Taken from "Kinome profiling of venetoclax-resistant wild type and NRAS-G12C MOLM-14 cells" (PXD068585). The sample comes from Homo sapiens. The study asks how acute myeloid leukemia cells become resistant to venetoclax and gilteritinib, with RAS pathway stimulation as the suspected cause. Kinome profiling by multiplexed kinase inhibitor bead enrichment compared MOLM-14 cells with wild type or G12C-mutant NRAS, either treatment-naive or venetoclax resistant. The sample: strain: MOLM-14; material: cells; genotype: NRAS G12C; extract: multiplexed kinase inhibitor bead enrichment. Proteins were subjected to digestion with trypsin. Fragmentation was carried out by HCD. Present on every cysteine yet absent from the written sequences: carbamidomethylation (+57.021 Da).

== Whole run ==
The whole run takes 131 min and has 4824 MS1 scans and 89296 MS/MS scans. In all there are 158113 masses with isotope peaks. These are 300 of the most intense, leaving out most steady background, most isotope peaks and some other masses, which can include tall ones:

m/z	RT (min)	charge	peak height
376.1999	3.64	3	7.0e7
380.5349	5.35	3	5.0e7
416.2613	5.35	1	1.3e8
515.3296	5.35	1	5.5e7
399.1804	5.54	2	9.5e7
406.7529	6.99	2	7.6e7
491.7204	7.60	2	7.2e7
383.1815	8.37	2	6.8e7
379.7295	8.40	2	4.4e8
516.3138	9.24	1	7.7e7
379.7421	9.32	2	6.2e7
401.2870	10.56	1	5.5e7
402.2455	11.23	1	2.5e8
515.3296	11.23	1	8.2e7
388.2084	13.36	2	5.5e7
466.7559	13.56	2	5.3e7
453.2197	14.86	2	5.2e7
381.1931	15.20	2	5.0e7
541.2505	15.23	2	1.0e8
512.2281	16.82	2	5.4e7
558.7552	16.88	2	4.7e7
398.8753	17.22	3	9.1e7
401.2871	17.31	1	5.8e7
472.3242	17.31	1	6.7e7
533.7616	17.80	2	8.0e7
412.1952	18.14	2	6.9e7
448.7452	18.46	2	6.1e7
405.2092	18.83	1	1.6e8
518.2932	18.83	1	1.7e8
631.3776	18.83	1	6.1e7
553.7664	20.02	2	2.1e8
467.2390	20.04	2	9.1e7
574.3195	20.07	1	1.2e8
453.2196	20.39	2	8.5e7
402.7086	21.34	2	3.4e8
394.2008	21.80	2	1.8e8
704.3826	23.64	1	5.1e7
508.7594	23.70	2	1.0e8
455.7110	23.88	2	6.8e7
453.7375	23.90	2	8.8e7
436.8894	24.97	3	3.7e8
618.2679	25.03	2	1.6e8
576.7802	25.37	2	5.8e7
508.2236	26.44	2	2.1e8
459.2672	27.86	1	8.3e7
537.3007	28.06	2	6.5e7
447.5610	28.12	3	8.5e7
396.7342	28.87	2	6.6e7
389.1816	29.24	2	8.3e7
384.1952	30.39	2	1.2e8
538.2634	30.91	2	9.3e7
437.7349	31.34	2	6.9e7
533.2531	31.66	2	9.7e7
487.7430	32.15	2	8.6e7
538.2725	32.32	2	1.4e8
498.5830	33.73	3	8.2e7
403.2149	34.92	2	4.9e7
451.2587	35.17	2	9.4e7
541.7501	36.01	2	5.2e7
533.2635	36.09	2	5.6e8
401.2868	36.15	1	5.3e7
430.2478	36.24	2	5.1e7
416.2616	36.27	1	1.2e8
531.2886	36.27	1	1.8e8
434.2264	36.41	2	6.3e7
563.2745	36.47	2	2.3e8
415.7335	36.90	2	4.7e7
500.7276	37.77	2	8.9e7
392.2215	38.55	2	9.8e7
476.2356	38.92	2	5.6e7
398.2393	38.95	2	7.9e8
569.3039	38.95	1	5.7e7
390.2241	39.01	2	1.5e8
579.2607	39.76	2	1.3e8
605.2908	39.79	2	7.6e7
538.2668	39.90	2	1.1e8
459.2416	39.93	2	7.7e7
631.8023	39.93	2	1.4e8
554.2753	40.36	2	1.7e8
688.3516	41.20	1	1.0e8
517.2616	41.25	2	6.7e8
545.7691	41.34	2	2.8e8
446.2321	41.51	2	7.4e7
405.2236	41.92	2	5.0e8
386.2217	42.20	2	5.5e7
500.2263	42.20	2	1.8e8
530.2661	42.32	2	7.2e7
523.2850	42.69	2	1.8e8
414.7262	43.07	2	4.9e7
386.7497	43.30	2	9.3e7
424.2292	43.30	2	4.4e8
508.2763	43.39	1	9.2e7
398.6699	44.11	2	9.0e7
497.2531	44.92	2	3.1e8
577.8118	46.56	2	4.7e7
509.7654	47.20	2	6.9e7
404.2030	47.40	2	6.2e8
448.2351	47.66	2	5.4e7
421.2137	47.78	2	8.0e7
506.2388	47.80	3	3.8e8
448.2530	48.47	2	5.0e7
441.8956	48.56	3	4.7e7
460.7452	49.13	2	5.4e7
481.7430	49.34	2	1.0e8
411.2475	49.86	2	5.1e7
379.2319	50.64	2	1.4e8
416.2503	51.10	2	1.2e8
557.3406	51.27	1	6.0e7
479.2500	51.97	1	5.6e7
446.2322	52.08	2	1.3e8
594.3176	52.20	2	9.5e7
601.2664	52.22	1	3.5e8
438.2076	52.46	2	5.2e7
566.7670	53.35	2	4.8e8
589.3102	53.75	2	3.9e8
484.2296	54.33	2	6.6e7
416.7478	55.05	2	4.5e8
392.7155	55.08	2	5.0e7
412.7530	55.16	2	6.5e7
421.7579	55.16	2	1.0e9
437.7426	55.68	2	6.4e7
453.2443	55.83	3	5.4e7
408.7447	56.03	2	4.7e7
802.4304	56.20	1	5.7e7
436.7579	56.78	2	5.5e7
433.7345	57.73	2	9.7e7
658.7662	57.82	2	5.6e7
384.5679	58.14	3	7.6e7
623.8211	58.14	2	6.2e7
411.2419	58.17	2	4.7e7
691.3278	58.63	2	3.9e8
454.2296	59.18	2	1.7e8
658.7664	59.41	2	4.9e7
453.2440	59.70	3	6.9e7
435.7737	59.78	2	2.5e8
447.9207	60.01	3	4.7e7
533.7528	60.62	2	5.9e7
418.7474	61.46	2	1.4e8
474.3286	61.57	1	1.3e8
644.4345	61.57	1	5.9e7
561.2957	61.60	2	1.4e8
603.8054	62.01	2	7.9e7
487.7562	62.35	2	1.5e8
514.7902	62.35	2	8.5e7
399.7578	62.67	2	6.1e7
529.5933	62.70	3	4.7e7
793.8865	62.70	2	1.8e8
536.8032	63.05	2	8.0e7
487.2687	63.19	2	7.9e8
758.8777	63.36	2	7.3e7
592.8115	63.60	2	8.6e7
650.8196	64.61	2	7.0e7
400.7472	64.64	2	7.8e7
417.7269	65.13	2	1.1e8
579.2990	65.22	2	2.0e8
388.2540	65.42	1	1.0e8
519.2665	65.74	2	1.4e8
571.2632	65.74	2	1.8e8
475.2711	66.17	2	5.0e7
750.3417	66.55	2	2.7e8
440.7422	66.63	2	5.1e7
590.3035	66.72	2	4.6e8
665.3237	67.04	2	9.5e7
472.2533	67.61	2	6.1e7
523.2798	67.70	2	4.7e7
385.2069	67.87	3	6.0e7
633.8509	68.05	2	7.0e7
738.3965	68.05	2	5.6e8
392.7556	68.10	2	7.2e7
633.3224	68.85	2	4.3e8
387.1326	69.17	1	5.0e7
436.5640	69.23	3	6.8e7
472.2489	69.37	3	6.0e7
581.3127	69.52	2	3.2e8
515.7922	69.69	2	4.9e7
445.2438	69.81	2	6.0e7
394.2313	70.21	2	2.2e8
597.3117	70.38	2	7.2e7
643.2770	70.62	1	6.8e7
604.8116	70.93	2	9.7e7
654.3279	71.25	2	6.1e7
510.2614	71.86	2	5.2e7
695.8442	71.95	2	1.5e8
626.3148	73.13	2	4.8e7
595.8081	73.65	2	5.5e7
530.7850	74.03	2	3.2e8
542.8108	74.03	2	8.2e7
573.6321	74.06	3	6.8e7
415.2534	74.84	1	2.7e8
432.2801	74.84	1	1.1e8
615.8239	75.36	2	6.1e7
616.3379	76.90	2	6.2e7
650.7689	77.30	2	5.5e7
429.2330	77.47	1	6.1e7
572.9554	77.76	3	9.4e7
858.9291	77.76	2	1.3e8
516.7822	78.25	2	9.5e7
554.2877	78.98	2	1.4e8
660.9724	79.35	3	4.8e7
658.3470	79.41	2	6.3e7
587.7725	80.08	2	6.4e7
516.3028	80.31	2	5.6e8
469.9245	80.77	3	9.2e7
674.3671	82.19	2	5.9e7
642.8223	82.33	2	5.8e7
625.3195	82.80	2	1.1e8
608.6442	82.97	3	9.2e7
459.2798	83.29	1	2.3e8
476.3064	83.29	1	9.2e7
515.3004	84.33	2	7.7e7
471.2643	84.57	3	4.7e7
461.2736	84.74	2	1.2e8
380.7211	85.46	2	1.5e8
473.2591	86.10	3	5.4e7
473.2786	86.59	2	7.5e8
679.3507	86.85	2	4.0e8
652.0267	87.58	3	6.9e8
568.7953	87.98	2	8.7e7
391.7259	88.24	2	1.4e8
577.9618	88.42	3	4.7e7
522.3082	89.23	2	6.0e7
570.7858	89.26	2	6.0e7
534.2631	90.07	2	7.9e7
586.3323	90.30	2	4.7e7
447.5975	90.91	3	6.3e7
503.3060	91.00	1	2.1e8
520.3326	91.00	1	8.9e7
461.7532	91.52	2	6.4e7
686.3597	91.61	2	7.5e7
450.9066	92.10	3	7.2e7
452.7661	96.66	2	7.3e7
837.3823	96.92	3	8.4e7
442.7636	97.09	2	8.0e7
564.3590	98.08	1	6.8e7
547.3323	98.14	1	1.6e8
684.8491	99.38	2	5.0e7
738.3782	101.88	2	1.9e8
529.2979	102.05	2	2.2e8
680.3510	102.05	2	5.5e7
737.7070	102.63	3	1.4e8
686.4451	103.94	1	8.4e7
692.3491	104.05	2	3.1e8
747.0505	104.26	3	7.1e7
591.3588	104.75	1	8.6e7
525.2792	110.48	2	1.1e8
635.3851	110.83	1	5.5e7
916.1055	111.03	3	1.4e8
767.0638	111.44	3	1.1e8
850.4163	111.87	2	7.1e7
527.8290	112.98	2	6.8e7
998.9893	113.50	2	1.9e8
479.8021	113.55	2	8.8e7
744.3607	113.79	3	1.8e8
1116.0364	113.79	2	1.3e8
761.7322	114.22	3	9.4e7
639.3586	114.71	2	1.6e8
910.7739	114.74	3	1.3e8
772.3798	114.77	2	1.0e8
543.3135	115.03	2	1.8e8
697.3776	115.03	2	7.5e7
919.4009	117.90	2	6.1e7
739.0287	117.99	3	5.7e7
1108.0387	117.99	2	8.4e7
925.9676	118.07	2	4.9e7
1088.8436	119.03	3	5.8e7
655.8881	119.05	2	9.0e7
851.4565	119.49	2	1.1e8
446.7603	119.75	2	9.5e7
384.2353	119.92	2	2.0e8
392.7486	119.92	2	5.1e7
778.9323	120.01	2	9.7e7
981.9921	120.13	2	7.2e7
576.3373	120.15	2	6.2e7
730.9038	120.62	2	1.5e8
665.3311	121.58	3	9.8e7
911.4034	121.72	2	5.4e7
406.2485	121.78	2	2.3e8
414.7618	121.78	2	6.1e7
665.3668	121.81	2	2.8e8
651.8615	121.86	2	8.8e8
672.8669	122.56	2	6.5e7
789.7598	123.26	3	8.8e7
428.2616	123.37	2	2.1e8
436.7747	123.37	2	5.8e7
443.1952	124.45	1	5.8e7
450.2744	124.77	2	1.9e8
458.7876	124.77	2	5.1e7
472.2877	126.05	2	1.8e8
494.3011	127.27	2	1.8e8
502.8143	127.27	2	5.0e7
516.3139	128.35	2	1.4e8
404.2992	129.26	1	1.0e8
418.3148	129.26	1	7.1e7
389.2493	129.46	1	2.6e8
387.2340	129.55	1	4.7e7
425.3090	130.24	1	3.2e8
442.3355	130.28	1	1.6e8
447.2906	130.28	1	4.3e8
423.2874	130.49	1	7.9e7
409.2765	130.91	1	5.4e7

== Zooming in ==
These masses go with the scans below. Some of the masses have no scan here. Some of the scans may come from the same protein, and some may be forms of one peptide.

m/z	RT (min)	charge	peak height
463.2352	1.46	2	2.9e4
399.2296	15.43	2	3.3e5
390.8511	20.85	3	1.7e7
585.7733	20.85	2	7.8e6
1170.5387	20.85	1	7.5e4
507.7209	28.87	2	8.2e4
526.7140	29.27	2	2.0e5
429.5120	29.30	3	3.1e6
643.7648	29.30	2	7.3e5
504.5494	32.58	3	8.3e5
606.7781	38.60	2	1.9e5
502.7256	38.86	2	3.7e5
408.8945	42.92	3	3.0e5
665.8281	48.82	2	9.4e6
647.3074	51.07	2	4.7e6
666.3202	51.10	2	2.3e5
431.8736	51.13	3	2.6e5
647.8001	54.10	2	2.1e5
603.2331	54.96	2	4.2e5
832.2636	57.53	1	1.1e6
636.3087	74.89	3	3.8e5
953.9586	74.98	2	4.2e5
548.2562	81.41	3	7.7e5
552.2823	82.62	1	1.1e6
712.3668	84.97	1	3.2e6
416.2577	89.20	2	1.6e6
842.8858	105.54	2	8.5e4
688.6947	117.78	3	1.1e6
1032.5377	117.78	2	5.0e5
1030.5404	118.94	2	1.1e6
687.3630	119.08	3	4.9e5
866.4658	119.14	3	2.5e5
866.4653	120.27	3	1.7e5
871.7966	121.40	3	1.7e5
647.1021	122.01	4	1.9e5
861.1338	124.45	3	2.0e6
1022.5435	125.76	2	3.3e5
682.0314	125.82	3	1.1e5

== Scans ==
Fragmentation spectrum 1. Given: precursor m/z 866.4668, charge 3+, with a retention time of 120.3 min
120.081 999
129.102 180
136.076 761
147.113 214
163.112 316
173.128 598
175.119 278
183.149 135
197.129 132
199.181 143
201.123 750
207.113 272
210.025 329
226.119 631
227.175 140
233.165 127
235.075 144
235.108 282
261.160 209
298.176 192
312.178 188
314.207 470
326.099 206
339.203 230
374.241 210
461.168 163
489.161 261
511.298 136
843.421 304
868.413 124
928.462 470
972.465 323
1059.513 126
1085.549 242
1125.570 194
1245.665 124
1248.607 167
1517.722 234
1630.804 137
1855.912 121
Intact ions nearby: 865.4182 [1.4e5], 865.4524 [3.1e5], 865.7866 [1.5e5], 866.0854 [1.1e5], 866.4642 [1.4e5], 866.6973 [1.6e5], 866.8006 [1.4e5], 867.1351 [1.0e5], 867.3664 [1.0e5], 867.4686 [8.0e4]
Ions assigned: 147.113: y1, 374.241: y3, 511.298: y4, 1517.722: y13, 1630.804: y14, 1855.912: y16, 928.462: y16^2, 201.123: b2, 314.207: b3, 129.102: y1-H2O, 1125.570: y9-H2O, 173.128: a2, 339.203: internal IPQ
Potential peptides: {"SLLLTTIPQIGSTEW[Oxidation]SETLHNLK": "35%"}

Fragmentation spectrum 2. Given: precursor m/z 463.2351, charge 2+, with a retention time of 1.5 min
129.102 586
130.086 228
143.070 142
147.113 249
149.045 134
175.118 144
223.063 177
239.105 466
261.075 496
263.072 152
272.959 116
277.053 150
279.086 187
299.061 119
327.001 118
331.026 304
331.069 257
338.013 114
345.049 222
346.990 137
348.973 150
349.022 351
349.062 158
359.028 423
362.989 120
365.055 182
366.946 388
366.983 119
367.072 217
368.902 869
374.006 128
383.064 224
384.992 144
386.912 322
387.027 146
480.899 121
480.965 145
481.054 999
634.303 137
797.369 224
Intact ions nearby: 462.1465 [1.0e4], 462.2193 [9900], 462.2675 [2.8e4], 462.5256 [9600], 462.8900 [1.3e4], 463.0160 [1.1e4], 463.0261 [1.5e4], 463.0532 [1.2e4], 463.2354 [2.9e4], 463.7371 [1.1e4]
Ions assigned: 147.113: y1, 634.303: y5, 797.369: y6, 129.102: y1-H2O, 130.086: y1-NH3
Potential peptides: {"KYEETQK": "90%"}

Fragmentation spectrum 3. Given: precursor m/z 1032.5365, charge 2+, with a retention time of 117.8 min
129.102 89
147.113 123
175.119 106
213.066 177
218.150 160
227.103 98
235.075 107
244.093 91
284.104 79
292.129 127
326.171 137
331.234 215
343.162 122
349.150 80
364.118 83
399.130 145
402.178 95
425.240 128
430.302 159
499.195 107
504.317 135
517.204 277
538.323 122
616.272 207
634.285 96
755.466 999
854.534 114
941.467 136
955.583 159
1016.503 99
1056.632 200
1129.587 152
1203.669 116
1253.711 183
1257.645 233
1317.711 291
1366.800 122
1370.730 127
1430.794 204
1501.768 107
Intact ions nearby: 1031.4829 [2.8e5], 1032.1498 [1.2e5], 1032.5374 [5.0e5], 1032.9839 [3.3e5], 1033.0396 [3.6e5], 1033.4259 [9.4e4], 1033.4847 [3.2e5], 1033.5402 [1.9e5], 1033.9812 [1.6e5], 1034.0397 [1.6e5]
Ions assigned: 147.113: y1, 218.150: y2, 331.234: y3, 430.302: y4, 755.466: y7, 854.534: y8, 955.583: y9, 1056.632: y10, 1203.669: y11, 1317.711: y12, 1430.794: y13, 292.129: b2, 349.150: b3, 634.285: b6, 129.102: y1-H2O, 1253.711: y12-CH4SO, 1366.800: y13-CH4SO, 402.178: b4-H2O, 517.204: b5-H2O, 616.272: b6-H2O, 227.103: internal PE, 244.093: internal GAD, 326.171: internal VPE, 343.162: internal GADV, 425.240: internal VPEV, 538.323: internal PEVVL
Potential peptides: {"TW[Trp->Kynurenin]GADVINM[Oxidation]TTVPEVVLAK": "90%"}

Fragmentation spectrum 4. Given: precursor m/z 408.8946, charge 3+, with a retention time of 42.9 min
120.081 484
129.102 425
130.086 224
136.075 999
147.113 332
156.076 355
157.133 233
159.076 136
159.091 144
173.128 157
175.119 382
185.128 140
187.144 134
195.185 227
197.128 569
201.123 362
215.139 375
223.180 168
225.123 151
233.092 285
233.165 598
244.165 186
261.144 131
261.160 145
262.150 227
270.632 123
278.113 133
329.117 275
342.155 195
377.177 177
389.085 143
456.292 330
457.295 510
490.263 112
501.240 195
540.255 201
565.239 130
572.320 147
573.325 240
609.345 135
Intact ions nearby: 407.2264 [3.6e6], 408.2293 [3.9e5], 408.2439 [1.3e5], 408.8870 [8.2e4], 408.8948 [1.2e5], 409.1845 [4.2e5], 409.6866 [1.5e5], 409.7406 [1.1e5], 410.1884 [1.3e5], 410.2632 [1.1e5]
Ions assigned: 175.119: y1, 262.150: y2, 609.345: y5, 185.128: b2, 157.133: a2
Potential peptides: {"ALVTSGSPLHSR": "75%"}

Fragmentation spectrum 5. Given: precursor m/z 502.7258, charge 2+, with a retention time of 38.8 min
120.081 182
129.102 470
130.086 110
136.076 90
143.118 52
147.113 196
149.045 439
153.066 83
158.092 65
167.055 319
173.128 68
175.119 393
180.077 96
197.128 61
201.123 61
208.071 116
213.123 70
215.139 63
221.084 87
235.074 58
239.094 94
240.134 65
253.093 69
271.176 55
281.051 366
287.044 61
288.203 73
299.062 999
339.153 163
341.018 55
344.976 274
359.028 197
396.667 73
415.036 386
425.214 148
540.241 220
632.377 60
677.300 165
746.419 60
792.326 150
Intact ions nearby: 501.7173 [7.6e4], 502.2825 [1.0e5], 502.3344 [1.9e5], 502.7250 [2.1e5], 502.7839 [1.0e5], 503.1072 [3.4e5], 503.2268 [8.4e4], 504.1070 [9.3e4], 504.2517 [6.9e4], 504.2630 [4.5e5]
Ions assigned: 175.119: y1, 425.214: y3, 540.241: y4, 677.300: y5, 339.153: y5^2, 792.326: y6, 396.667: y6^2, 213.123: b2, 158.092: y1-NH3, 136.076: Y immonium
Potential peptides: {"[Acetyl]-GLDHDYSR": "85%"}

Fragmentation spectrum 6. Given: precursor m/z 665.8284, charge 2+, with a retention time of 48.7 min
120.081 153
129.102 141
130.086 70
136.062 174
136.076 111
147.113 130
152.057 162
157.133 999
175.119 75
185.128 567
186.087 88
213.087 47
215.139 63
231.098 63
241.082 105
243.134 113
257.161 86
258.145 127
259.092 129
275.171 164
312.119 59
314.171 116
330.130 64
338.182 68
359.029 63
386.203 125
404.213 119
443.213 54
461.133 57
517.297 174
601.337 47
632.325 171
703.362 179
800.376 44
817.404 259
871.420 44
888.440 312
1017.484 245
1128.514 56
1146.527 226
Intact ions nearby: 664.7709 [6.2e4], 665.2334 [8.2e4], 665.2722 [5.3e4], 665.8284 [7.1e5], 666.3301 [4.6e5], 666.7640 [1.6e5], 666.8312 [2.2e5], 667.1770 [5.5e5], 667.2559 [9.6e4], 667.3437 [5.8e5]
Ions assigned: 147.113: y1, 275.171: y2, 404.213: y3, 517.297: y4, 632.325: y5, 703.362: y6, 817.404: y7, 888.440: y8, 1017.484: y9, 1146.527: y10, 185.128: b2, 314.171: b3, 443.213: b4, 129.102: y1-H2O, 130.086: y1-NH3, 257.161: y2-H2O, 258.145: y2-NH3, 386.203: y3-H2O, 800.376: y7-NH3, 871.420: y8-NH3, 1128.514: y10-H2O, 157.133: a2, 186.087: internal AN, 215.139: internal LE-CO, 231.098: internal EE-CO, 241.082: internal EE-H2O, 243.134: internal LE, 259.092: internal EE, 312.119: internal EEA-H2O, 330.130: internal EEA
Potential peptides: {"ALEEANADLEQK": "99%"}

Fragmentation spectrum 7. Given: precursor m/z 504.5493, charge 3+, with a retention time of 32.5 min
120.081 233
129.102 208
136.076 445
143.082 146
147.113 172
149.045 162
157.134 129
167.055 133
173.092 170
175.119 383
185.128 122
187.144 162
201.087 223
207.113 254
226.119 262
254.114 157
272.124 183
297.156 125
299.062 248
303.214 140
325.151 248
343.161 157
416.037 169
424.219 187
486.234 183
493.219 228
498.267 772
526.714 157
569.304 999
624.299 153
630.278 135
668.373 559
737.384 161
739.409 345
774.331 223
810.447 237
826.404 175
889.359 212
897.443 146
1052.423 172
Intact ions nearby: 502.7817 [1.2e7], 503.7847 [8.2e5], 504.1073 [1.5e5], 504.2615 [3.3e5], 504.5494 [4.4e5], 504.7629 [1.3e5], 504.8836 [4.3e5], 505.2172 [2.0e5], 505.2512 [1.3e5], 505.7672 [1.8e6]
Ions assigned: 175.119: y1, 493.219: y4, 630.278: y5, 774.331: y7, 889.359: y8, 1052.423: y9, 526.714: y9^2, 226.119: b2, 120.081: F immonium, 136.076: Y immonium
Potential peptides: {"PQSFYDGSHSCAR": "99%"}

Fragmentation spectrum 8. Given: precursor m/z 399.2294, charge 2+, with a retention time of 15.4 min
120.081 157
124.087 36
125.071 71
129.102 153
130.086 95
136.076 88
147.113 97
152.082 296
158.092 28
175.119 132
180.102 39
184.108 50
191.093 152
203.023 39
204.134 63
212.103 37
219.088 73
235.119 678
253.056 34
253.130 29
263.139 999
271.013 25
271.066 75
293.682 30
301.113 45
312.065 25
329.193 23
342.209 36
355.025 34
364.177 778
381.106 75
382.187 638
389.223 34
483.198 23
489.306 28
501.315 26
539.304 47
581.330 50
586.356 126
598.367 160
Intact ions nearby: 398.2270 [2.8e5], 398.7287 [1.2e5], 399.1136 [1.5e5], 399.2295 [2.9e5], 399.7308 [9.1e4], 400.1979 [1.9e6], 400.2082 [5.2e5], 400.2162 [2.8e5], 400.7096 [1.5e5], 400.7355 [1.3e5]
Ions assigned: 147.113: y1, 489.306: y4, 586.356: y5, 293.682: y5^2, 342.209: y6^2, 212.103: b2, 129.102: y1-H2O, 130.086: y1-NH3, 184.108: a2
Potential peptides: {"NPPIQTK": "90%"}

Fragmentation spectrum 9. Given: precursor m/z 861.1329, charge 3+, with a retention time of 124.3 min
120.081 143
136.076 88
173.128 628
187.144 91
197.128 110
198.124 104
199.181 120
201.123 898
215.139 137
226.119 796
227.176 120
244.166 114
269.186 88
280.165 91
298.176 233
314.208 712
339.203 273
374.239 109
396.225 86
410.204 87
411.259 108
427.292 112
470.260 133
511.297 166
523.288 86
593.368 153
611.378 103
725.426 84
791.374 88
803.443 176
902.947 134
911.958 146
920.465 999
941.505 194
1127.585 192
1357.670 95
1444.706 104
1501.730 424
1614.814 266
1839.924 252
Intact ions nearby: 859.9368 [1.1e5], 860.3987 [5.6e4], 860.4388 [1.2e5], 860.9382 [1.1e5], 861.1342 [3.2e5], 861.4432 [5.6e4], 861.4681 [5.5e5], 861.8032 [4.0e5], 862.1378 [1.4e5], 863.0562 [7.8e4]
Ions assigned: 374.239: y3, 511.297: y4, 725.426: y6, 941.505: y8, 1127.585: y9, 1357.670: y11, 1444.706: y12, 1501.730: y13, 1614.814: y14, 1839.924: y16, 920.465: y16^2, 201.123: b2, 314.208: b3, 427.292: b4, 911.958: y16-NH3^2, 611.378: b6-H2O, 173.128: a2, 187.144: internal LT-CO, 197.128: internal LT-H2O, 198.124: internal PQ-CO, 199.181: internal LL-CO, 215.139: internal LT, 226.119: internal PQ, 227.176: internal LL, 339.203: internal IPQ, 396.225: internal PQIG
Potential peptides: {"SLLLTTIPQIGSTEWSETLHNLK": "99%"}

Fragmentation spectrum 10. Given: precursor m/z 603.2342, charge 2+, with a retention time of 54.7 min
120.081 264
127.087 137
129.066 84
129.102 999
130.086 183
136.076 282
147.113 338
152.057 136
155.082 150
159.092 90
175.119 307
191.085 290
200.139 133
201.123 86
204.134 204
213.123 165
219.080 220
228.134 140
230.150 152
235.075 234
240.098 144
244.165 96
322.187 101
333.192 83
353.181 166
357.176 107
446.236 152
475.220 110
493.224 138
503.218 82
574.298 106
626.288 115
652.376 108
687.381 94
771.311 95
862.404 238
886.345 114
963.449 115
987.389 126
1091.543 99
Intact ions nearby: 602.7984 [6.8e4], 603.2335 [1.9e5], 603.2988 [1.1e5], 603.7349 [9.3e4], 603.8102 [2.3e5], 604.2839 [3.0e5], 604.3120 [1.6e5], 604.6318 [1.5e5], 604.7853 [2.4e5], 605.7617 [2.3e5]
Ions assigned: 147.113: y1, 333.192: y2, 493.224: y3, 771.311: y5, 886.345: y6, 987.389: y7, 219.080: b2, 129.102: y1-H2O, 130.086: y1-NH3, 155.082: b2-CH4SO, 191.085: a2, 136.076: Y immonium, 159.092: W immonium
Potential peptides: {"M[Oxidation]ATDYDCWK": "99%"}

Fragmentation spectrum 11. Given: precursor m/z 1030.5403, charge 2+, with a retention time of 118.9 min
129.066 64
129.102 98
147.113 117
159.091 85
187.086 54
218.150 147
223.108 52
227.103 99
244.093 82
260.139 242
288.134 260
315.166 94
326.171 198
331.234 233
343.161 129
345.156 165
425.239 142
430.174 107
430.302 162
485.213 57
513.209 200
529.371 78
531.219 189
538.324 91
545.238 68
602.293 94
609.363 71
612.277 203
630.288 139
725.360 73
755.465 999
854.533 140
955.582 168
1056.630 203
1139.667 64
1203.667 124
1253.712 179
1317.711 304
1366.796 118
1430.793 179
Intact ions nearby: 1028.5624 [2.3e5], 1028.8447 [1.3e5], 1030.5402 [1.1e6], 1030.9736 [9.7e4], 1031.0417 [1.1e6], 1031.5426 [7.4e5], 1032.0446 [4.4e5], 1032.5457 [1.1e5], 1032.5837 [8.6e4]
Compared with scan 3, this peptide measures about 3.99 Da lighter. Shared peaks include that scan's y4, y7, y8, y9, y10, y11, y12 and y13. Shifted by that mass: scan 3's b2 to 288.134, b3 to 345.156, b6 to 630.288.
Ions assigned: 147.113: y1, 218.150: y2, 331.234: y3, 430.302: y4, 529.371: y5, 755.465: y7, 854.533: y8, 955.582: y9, 1056.630: y10, 1203.667: y11, 1317.711: y12, 1430.793: y13, 288.134: b2, 345.156: b3, 531.219: b5, 630.288: b6, 129.102: y1-H2O, 1139.667: y11-CH4SO, 1253.712: y12-CH4SO, 1366.796: y13-CH4SO, 513.209: b5-H2O, 612.277: b6-H2O, 725.360: b7-H2O, 260.139: a2, 602.293: a6, 129.066: internal GA, 227.103: internal PE, 244.093: internal GAD, 326.171: internal VPE, 343.161: internal GADV, 425.239: internal VPEV, 430.174: internal WGAD, 538.324: internal PEVVL, 609.363: internal PEVVLA, 159.091: W immonium
Potential peptides: {"TWGADVINM[Oxidation]TTVPEVVLAK": "99%"}

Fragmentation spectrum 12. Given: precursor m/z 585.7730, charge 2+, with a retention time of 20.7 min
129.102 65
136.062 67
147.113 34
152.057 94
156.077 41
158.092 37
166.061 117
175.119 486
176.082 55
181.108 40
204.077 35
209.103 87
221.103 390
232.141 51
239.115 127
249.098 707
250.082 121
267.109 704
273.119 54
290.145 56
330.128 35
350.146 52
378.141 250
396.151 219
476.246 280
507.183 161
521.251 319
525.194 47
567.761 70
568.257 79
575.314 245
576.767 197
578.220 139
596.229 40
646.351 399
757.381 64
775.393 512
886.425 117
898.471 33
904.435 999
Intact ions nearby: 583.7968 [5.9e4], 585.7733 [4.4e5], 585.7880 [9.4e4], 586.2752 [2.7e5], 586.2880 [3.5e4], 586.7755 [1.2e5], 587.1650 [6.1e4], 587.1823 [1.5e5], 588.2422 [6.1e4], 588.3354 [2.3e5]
Ions assigned: 175.119: y1, 290.145: y2, 476.246: y4, 575.314: y5, 646.351: y6, 775.393: y7, 904.435: y8, 521.251: y9^2, 267.109: b2, 396.151: b3, 525.194: b4, 596.229: b5, 158.092: y1-NH3, 273.119: y2-NH3, 757.381: y7-H2O, 886.425: y8-H2O, 249.098: b2-H2O, 378.141: b3-H2O, 507.183: b4-H2O, 578.220: b5-H2O, 239.115: a2, 576.767: p-H2O^2, 330.128: internal EEA
Potential peptides: {"EHEEAVSVDR": "99%"}

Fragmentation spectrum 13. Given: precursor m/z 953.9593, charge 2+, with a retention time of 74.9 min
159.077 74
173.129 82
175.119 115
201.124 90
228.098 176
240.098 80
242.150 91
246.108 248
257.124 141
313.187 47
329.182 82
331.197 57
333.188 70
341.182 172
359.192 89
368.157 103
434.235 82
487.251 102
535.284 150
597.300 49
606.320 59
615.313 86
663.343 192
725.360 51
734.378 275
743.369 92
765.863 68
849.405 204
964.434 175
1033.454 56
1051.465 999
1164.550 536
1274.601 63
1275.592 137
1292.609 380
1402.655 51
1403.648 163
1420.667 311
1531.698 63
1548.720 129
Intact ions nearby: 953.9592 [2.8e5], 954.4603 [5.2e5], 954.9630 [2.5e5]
Ions assigned: 175.119: y1, 333.188: y3, 434.235: y4, 535.284: y5, 606.320: y6, 663.343: y7, 734.378: y8, 849.405: y9, 964.434: y10, 1051.465: y11, 1164.550: y12, 1292.609: y13, 1420.667: y14, 1548.720: y15, 159.077: b2, 246.108: b3, 359.192: b4, 487.251: b5, 615.313: b6, 743.369: b7, 1033.454: y11-H2O, 1274.601: y13-H2O, 1275.592: y13-NH3, 1402.655: y14-H2O, 1403.648: y14-NH3, 1531.698: y15-NH3, 765.863: y15-H2O^2, 228.098: b3-H2O, 341.182: b4-H2O, 597.300: b6-H2O, 725.360: b7-H2O, 331.197: a4, 173.129: internal SL-CO, 201.124: internal SL, 242.150: internal LQ, 257.124: internal QQ, 329.182: internal SLQ
Potential peptides: {"SASLQQQISDDAGATTSAR": "99%"}

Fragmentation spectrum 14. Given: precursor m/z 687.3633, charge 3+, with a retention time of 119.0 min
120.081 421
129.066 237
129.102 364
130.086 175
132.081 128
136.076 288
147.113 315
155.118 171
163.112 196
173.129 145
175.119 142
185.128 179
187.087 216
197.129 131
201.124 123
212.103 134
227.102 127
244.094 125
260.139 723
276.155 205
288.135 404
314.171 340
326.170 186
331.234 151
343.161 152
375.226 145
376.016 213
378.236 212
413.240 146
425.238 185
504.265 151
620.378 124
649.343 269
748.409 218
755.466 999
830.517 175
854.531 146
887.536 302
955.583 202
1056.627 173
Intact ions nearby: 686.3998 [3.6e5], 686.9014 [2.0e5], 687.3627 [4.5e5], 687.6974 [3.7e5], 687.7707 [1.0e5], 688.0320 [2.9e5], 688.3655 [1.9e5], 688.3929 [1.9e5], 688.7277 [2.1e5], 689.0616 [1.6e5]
The same neutral mass as scan 11, in a different charge state and at about the same time. Recurring here: scan 11's b2, y1, y3, y7, y8, y9 and y10.
Ions assigned: 147.113: y1, 331.234: y3, 755.466: y7, 378.236: y7^2, 854.531: y8, 955.583: y9, 1056.627: y10, 288.135: b2, 129.102: y1-H2O, 130.086: y1-NH3, 201.124: y2-NH3, 260.139: a2, 244.094: internal GAD, 326.170: internal VPE, 343.161: internal GADV, 425.238: internal VPEV
Potential peptides: {"TWGADVINM[Oxidation]TTVPEVVLAK": "90%"}

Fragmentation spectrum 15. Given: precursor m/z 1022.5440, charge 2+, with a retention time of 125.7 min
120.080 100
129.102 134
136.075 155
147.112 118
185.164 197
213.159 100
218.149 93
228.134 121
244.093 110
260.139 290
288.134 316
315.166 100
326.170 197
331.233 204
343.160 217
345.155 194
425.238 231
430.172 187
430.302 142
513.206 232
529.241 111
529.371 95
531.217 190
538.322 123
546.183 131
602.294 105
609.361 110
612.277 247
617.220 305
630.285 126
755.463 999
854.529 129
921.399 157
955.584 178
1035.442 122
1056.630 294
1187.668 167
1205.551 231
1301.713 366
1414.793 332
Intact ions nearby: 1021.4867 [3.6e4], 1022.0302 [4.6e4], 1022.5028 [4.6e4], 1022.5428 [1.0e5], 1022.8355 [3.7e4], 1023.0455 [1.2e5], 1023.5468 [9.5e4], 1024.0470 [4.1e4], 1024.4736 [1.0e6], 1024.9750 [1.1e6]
Relative to scan 11, the neutral mass is about 15.99 Da lighter. The peaks in common include that scan's y2, y3, y4, y5, y7, y8, y9 and y10. Moved by the same mass: that scan's y11 to 1187.668, y12 to 1301.713, y13 to 1414.793.
Ions assigned: 147.112: y1, 218.149: y2, 331.233: y3, 430.302: y4, 529.371: y5, 755.463: y7, 854.529: y8, 955.584: y9, 1056.630: y10, 1187.668: y11, 1301.713: y12, 1414.793: y13, 288.134: b2, 345.155: b3, 531.217: b5, 630.285: b6, 129.102: y1-H2O, 513.206: b5-H2O, 612.277: b6-H2O, 260.139: a2, 602.294: a6, 185.164: internal VI-CO, 213.159: internal VI, 228.134: internal IN, 244.093: internal GAD, 326.170: internal VPE, 343.160: internal GADV, 425.238: internal VPEV, 430.172: internal WGAD, 538.322: internal PEVVL, 609.361: internal PEVVLA
Potential peptides: {"TWGADVINMTTVPEVVLAK": "99%"}

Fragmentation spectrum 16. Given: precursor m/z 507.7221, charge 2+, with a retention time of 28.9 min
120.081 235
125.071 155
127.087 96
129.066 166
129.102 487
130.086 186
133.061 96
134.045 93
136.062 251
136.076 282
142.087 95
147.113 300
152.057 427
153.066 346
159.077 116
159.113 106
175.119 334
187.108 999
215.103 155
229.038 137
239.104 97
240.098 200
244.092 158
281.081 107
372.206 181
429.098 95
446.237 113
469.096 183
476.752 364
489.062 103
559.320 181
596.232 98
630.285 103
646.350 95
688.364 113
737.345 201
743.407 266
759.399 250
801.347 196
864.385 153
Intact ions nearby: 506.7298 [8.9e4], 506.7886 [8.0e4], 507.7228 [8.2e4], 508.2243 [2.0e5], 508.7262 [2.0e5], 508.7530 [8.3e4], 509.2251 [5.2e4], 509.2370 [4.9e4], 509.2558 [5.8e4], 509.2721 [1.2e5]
Ions assigned: 134.045: y1, 596.232: b5, 215.103: y2-H2O
Potential peptides: {"EHEEAVSVD": "35%"}

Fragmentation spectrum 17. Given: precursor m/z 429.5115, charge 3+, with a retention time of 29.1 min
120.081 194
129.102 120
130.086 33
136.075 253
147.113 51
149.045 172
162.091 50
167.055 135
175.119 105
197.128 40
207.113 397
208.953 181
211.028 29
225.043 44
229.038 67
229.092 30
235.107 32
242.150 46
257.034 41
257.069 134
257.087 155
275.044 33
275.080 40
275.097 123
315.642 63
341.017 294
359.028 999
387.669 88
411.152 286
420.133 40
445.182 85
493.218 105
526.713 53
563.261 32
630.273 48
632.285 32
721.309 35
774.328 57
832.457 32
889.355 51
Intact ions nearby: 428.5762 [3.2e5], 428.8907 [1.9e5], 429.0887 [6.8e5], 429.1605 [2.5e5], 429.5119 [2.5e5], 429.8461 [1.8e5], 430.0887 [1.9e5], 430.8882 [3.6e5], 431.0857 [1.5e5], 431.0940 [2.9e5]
Relative to scan 7, this peptide measures about 225.11 Da lighter. Shared peaks include that scan's y1, y4, y5, y7, y8 and y9^2.
Ions assigned: 175.119: y1, 493.218: y4, 630.273: y5, 315.642: y5^2, 774.328: y7, 387.669: y7^2, 889.355: y8, 445.182: y8^2, 526.713: y9^2, 235.107: b2, 207.113: a2, 120.081: F immonium, 136.075: Y immonium
Potential peptides: {"SFYDGSHSCAR": "99%"}

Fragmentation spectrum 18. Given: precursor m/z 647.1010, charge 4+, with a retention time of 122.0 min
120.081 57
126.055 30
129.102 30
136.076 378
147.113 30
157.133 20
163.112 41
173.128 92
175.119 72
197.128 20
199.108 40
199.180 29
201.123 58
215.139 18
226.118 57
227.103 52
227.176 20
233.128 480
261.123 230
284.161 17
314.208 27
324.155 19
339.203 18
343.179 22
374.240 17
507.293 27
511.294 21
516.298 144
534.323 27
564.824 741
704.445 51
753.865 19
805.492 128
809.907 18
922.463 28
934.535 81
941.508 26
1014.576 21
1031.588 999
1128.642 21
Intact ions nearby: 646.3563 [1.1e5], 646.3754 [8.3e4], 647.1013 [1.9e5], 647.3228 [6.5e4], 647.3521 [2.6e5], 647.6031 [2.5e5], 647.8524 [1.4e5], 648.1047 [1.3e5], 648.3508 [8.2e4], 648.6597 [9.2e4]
Ions assigned: 147.113: y1, 374.240: y3, 511.294: y4, 941.508: y8, 809.907: y14^2, 922.463: y16^2, 201.123: b2, 314.208: b3, 129.102: y1-H2O, 173.128: a2
Potential peptides: {"SLLLTTIPQIGSTEW[Trp->Kynurenin]SETLHNLK": "35%"}

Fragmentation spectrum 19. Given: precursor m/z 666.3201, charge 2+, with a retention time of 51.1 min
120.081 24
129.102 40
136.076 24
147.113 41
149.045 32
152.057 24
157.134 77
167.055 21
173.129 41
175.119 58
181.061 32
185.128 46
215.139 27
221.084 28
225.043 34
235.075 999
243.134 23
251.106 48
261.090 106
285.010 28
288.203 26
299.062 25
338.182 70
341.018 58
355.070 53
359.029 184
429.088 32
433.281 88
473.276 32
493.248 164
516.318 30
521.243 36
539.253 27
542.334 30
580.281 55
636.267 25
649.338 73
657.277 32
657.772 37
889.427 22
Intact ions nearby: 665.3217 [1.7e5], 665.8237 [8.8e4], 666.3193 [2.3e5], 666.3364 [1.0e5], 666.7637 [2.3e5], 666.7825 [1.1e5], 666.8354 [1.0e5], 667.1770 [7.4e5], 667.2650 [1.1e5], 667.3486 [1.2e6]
Ions assigned: 147.113: y1, 889.427: y8, 185.128: b2, 129.102: y1-H2O, 157.134: a2
Potential peptides: {"ALEEANADLEQ[Deamidated]K": "25%", "ALEEAN[Deamidated]ADLEQK": "15%"}
Localization is not certain.

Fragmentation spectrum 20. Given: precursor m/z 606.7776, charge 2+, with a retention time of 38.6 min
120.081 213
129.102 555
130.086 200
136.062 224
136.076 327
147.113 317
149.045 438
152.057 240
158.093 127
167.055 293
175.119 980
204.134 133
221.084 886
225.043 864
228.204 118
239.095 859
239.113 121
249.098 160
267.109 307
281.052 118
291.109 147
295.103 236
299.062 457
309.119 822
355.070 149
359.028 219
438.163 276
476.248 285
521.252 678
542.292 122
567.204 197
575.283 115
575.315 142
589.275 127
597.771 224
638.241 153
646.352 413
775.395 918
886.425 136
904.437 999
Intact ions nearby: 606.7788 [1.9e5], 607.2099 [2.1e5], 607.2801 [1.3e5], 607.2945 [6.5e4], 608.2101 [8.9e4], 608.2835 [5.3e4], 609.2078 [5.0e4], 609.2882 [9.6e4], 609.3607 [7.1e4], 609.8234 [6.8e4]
Relative to scan 12, the neutral mass is about 42.01 Da heavier. Recurring here: that scan's y1, y4, y5, y6, y7, y8 and y9^2. Moved by the same mass: scan 12's b2 to 309.119, b3 to 438.163, b4 to 567.204, b5 to 638.241.
Ions assigned: 175.119: y1, 476.248: y4, 575.315: y5, 646.352: y6, 775.395: y7, 904.437: y8, 521.252: y9^2, 309.119: b2, 438.163: b3, 567.204: b4, 638.241: b5, 158.093: y1-NH3, 886.425: y8-H2O, 291.109: b2-H2O, 597.771: p-H2O^2, 239.113: internal HE-CO, 249.098: internal HE-H2O, 267.109: internal HE
Potential peptides: {"[Acetyl]-EHEEAVSVDR": "85%"}

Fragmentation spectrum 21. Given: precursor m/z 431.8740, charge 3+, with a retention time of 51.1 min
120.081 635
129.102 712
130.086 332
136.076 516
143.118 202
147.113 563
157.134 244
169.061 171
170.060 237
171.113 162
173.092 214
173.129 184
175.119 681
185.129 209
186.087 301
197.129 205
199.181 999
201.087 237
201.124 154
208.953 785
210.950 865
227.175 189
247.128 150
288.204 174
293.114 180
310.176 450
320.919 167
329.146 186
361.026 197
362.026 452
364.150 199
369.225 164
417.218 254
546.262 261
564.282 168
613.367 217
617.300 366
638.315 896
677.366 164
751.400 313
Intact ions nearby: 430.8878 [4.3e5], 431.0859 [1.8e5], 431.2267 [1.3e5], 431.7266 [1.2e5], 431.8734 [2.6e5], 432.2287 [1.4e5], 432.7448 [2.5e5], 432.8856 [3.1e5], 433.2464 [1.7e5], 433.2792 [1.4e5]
Ions assigned: 175.119: y1, 417.218: y3, 546.262: y4, 617.300: y5, 201.087: b2, 364.150: b3, 173.092: a2, 136.076: Y immonium
Potential peptides: {"AEYEALAEQNR": "99%"}

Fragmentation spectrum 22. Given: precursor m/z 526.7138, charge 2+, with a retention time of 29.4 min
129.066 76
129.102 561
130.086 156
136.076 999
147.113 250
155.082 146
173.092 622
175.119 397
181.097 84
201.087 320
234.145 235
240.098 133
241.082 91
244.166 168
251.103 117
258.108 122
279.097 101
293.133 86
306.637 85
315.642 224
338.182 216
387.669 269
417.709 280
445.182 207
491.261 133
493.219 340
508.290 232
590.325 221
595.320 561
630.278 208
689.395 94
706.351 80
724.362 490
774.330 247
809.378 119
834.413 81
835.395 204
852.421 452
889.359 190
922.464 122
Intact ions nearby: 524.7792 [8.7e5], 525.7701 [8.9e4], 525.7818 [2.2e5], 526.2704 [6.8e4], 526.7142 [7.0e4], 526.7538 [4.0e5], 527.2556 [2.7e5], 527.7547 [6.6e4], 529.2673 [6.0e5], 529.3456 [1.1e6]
Compared with scan 17, this peptide measures about 234.10 Da lighter. The two peak together, so the shorter may have broken off the longer in the ion source. Recurring here: that scan's y1, y4, y5, y5^2, y7, y7^2, y8 and y8^2.
Ions assigned: 175.119: y1, 493.219: y4, 630.278: y5, 315.642: y5^2, 774.330: y7, 387.669: y7^2, 889.359: y8, 445.182: y8^2, 279.097: b2, 306.637: y5-H2O^2, 251.103: a2, 136.076: Y immonium
Potential peptides: {"YDGSHSCAR": "99%"}

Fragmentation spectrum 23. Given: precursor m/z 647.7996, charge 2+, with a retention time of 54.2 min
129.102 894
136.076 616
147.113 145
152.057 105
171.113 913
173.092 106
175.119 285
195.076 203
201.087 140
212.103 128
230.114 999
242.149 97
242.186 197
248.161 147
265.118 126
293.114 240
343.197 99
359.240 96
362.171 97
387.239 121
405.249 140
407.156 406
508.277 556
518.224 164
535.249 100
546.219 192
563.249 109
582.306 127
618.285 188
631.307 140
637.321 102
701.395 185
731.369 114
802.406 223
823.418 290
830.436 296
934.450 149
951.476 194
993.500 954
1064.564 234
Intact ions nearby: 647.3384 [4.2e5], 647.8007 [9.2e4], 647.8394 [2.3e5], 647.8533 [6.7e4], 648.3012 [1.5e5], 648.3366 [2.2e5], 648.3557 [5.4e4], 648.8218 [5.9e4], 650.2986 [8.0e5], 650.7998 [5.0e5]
Ions assigned: 175.119: y1, 618.285: y5, 731.369: y6, 802.406: y7, 201.087: b2, 546.219: b5-H2O, 173.092: a2, 136.076: Y immonium
Potential peptides: {"AEYEALAEQN[Deamidated]R": "45%", "AEYEALAEQ[Deamidated]NR": "35%"}
Localization is not certain.

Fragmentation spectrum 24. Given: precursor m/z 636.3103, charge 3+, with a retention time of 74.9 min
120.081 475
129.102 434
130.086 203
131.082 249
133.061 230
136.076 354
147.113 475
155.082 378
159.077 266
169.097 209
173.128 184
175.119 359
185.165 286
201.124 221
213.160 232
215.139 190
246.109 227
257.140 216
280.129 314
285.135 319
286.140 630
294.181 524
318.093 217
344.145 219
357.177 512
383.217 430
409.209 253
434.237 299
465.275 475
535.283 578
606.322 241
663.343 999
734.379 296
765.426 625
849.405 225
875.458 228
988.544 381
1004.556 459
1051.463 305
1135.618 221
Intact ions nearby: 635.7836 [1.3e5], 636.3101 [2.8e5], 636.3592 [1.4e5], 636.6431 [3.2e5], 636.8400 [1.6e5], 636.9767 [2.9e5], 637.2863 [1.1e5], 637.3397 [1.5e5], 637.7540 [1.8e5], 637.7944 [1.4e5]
The same neutral mass as scan 13, in a different charge state and at about the same time. Shared peaks include that scan's y1, y4, y5, y6, y7, y8, y9 and y11.
Ions assigned: 175.119: y1, 434.237: y4, 535.283: y5, 606.322: y6, 663.343: y7, 734.379: y8, 849.405: y9, 1051.463: y11, 159.077: b2, 246.109: b3, 131.082: a2, 318.093: internal SDD
Potential peptides: {"SASLQQQISDDAGATTSAR": "99%"}

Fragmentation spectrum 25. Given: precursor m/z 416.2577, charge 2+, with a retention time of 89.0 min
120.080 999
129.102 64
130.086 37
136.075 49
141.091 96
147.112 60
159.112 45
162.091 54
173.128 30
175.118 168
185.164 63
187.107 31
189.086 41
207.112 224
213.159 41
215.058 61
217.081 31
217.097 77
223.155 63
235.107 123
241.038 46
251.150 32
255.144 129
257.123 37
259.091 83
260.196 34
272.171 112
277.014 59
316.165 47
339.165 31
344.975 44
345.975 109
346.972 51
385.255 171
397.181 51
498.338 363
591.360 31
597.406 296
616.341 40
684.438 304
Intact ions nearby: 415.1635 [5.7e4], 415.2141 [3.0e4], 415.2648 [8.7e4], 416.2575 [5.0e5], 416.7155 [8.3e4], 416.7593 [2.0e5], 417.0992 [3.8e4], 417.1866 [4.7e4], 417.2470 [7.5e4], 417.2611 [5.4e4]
Ions assigned: 175.118: y1, 272.171: y2, 385.255: y3, 498.338: y4, 597.406: y5, 684.438: y6, 235.107: b2, 255.144: y2-NH3, 217.097: b2-H2O, 316.165: b3-H2O, 207.112: a2, 159.112: internal SV-CO, 185.164: internal VL-CO, 187.107: internal SV, 213.159: internal VL, 120.080: F immonium
Potential peptides: {"FSVLLPR": "99%"}

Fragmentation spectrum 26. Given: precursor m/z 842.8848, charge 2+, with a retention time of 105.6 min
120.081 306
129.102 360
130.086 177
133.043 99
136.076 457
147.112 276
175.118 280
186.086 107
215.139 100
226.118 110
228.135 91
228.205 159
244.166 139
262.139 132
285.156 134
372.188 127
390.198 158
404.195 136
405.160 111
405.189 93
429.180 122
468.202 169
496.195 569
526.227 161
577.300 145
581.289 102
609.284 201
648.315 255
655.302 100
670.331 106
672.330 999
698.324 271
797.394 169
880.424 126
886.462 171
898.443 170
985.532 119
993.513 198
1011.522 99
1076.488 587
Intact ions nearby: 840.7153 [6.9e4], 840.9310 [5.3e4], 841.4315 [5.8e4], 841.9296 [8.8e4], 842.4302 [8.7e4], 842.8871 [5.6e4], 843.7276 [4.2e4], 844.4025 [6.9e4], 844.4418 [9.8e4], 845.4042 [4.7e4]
Ions assigned: 147.112: y1, 244.166: y2, 404.195: y3, 648.315: y5, 1076.488: y9, 496.195: b4, 609.284: b5, 129.102: y1-H2O, 130.086: y1-NH3, 655.302: y11-NH3^2, 468.202: a4, 581.289: a5, 405.160: internal PFC, 429.180: internal PMAE, 120.081: F immonium, 133.043: C(cam) immonium
Potential peptides: {"[Acetyl]-GVCHIPMAEPFCPK": "35%"}

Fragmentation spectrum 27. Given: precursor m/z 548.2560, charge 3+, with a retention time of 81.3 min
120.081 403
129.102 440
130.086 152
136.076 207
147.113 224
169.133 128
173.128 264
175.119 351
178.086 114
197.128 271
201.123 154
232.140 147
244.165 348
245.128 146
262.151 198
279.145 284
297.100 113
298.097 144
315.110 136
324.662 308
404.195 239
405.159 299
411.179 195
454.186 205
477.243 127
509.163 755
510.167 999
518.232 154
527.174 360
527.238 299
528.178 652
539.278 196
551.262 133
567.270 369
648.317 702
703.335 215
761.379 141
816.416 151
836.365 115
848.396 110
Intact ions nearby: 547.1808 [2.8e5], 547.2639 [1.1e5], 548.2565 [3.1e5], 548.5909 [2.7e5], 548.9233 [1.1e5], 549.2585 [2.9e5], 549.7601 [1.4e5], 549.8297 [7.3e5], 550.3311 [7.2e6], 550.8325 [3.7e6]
Ions assigned: 147.113: y1, 244.165: y2, 404.195: y3, 551.262: y4, 648.317: y5, 324.662: y5^2, 848.396: y7, 454.186: b4, 567.270: b5, 130.086: y1-NH3, 129.102: a2, 539.278: a5, 405.159: internal PFC, 411.179: internal CHI, 120.081: F immonium
Potential peptides: {"GVCHIPMAEPFCPK": "99%"}

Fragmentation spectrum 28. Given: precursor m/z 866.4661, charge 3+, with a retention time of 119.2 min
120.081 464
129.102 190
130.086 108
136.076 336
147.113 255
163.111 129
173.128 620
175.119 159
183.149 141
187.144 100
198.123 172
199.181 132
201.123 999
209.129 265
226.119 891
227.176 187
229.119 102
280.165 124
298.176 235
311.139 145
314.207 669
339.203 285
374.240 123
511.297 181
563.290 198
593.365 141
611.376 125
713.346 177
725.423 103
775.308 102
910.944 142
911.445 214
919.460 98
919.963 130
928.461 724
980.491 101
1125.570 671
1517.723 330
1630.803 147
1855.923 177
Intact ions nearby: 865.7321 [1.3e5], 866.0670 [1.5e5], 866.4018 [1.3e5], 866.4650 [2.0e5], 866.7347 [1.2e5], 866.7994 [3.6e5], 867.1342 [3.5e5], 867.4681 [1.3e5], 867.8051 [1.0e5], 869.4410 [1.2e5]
Ions assigned: 147.113: y1, 374.240: y3, 511.297: y4, 725.423: y6, 1517.723: y13, 1630.803: y14, 1855.923: y16, 928.461: y16^2, 201.123: b2, 314.207: b3, 129.102: y1-H2O, 130.086: y1-NH3, 1125.570: y9-H2O, 563.290: y9-H2O^2, 919.460: y16-H2O^2, 611.376: b6-H2O, 173.128: a2, 198.123: internal PQ-CO, 199.181: internal LL-CO, 226.119: internal PQ, 227.176: internal LL, 339.203: internal IPQ, 919.963: y16-H2O^2 13C
Potential peptides: {"SLLLTTIPQIGSTEW[Oxidation]SETLHNLK": "35%"}

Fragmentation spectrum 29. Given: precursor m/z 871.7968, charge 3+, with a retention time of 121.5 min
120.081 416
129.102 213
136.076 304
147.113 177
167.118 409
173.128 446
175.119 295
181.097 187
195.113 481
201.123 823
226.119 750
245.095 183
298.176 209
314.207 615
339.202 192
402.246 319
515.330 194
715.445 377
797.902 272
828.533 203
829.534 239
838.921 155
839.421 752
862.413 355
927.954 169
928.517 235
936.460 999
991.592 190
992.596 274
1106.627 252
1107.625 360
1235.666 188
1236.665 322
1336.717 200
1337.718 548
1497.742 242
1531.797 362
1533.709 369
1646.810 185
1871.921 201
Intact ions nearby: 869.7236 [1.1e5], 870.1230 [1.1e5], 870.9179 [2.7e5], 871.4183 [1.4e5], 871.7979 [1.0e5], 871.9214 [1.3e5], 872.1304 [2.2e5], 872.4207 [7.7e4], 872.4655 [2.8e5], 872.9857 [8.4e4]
Ions assigned: 147.113: y1, 1533.709: y13, 1646.810: y14, 1871.921: y16, 936.460: y16^2, 201.123: b2, 314.207: b3, 129.102: y1-H2O, 927.954: y16-NH3^2, 173.128: a2, 339.202: internal IPQ
Potential peptides: {"SLLLTTIPQIGSTEW[Dioxidation]SETLHNLK": "30%"}

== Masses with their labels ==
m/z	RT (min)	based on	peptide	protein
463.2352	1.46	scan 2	KYEETQK	CEP55
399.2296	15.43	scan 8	NPPIQTK	ALOX12B
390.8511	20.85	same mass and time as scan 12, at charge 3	EHEEAVSVDR	MTAP
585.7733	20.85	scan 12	EHEEAVSVDR	MTAP
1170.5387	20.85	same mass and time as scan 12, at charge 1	EHEEAVSVDR	MTAP
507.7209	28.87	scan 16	EHEEAVSVD (only a guess)	MTAP, if the peptide is right
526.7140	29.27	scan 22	YDGSHSCAR	MTAP
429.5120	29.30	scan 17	SFYDGSHSCAR	MTAP
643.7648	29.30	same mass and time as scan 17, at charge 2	SFYDGSHSCAR	MTAP
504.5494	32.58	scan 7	PQSFYDGSHSCAR	MTAP
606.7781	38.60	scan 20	[Acetyl]-EHEEAVSVDR	MTAP
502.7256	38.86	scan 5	[Acetyl]-GLDHDYSR	KRT27 (or a close relative), a contaminant
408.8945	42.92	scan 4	ALVTSGSPLHSR (uncertain)	WDFY4, if the peptide is right
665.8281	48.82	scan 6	ALEEANADLEQK	KRT27 (or a close relative), a contaminant
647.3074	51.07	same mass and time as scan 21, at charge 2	AEYEALAEQNR	KRT27 (or a close relative), a contaminant
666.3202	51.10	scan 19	ALEEANADLEQ[Deamidated]K (only a guess)	KRT27 (or a close relative), a contaminant, if the peptide is right
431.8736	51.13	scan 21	AEYEALAEQNR	KRT27 (or a close relative), a contaminant
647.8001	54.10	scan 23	AEYEALAEQN[Deamidated]R (site uncertain)	KRT27 (or a close relative), a contaminant
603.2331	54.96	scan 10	M[Oxidation]ATDYDCWK	MTAP
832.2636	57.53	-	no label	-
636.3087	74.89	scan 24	SASLQQQISDDAGATTSAR	KRT27 (or a close relative), a contaminant
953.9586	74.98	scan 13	SASLQQQISDDAGATTSAR	KRT27 (or a close relative), a contaminant
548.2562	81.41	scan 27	GVCHIPMAEPFCPK	MTAP
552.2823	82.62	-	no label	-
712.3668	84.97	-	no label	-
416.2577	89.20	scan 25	FSVLLPR	MTAP
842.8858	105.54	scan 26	[Acetyl]-GVCHIPMAEPFCPK (only a guess)	MTAP, if the peptide is right
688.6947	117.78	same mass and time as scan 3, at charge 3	TW[Trp->Kynurenin]GADVINM[Oxidation]TTVPEVVLAK	MTAP
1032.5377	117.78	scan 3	TW[Trp->Kynurenin]GADVINM[Oxidation]TTVPEVVLAK	MTAP
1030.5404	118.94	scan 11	TWGADVINM[Oxidation]TTVPEVVLAK	MTAP
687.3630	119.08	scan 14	TWGADVINM[Oxidation]TTVPEVVLAK	MTAP
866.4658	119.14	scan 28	SLLLTTIPQIGSTEW[Oxidation]SETLHNLK (only a guess)	MTAP, if the peptide is right
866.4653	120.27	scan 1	SLLLTTIPQIGSTEW[Oxidation]SETLHNLK (only a guess)	MTAP, if the peptide is right
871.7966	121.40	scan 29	SLLLTTIPQIGSTEW[Dioxidation]SETLHNLK (only a guess)	MTAP, if the peptide is right
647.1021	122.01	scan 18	SLLLTTIPQIGSTEW[Trp->Kynurenin]SETLHNLK (only a guess)	MTAP, if the peptide is right
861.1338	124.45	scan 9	SLLLTTIPQIGSTEWSETLHNLK	MTAP
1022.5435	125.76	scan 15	TWGADVINMTTVPEVVLAK	MTAP
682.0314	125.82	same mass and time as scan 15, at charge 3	TWGADVINMTTVPEVVLAK	MTAP

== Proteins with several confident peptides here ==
- Scans 3, 7, 9, 10, 11, 12, 14, 15, 17, 20, 22, 25 and 27: 9 peptides of S-methyl-5'-thioadenosine phosphorylase (MTAP, Q13126). These scans cover residues 121-147, 188-206, 217-235, 249-271 and 276-282 of its 283 residues. Scans 1, 16, 18, 26, 28 and 29 may belong here too.
- Scans 5, 6, 13, 21, 23 and 24: 4 peptides of Keratin, type I cytoskeletal 27 (KRT27, Q7Z3Y8), a common contaminant. These scans cover residues 104-115, 130-137, 262-272 and 283-301 of its 459 residues. 3 of the peptides could also come from a close relative. Scan 19 may belong here too.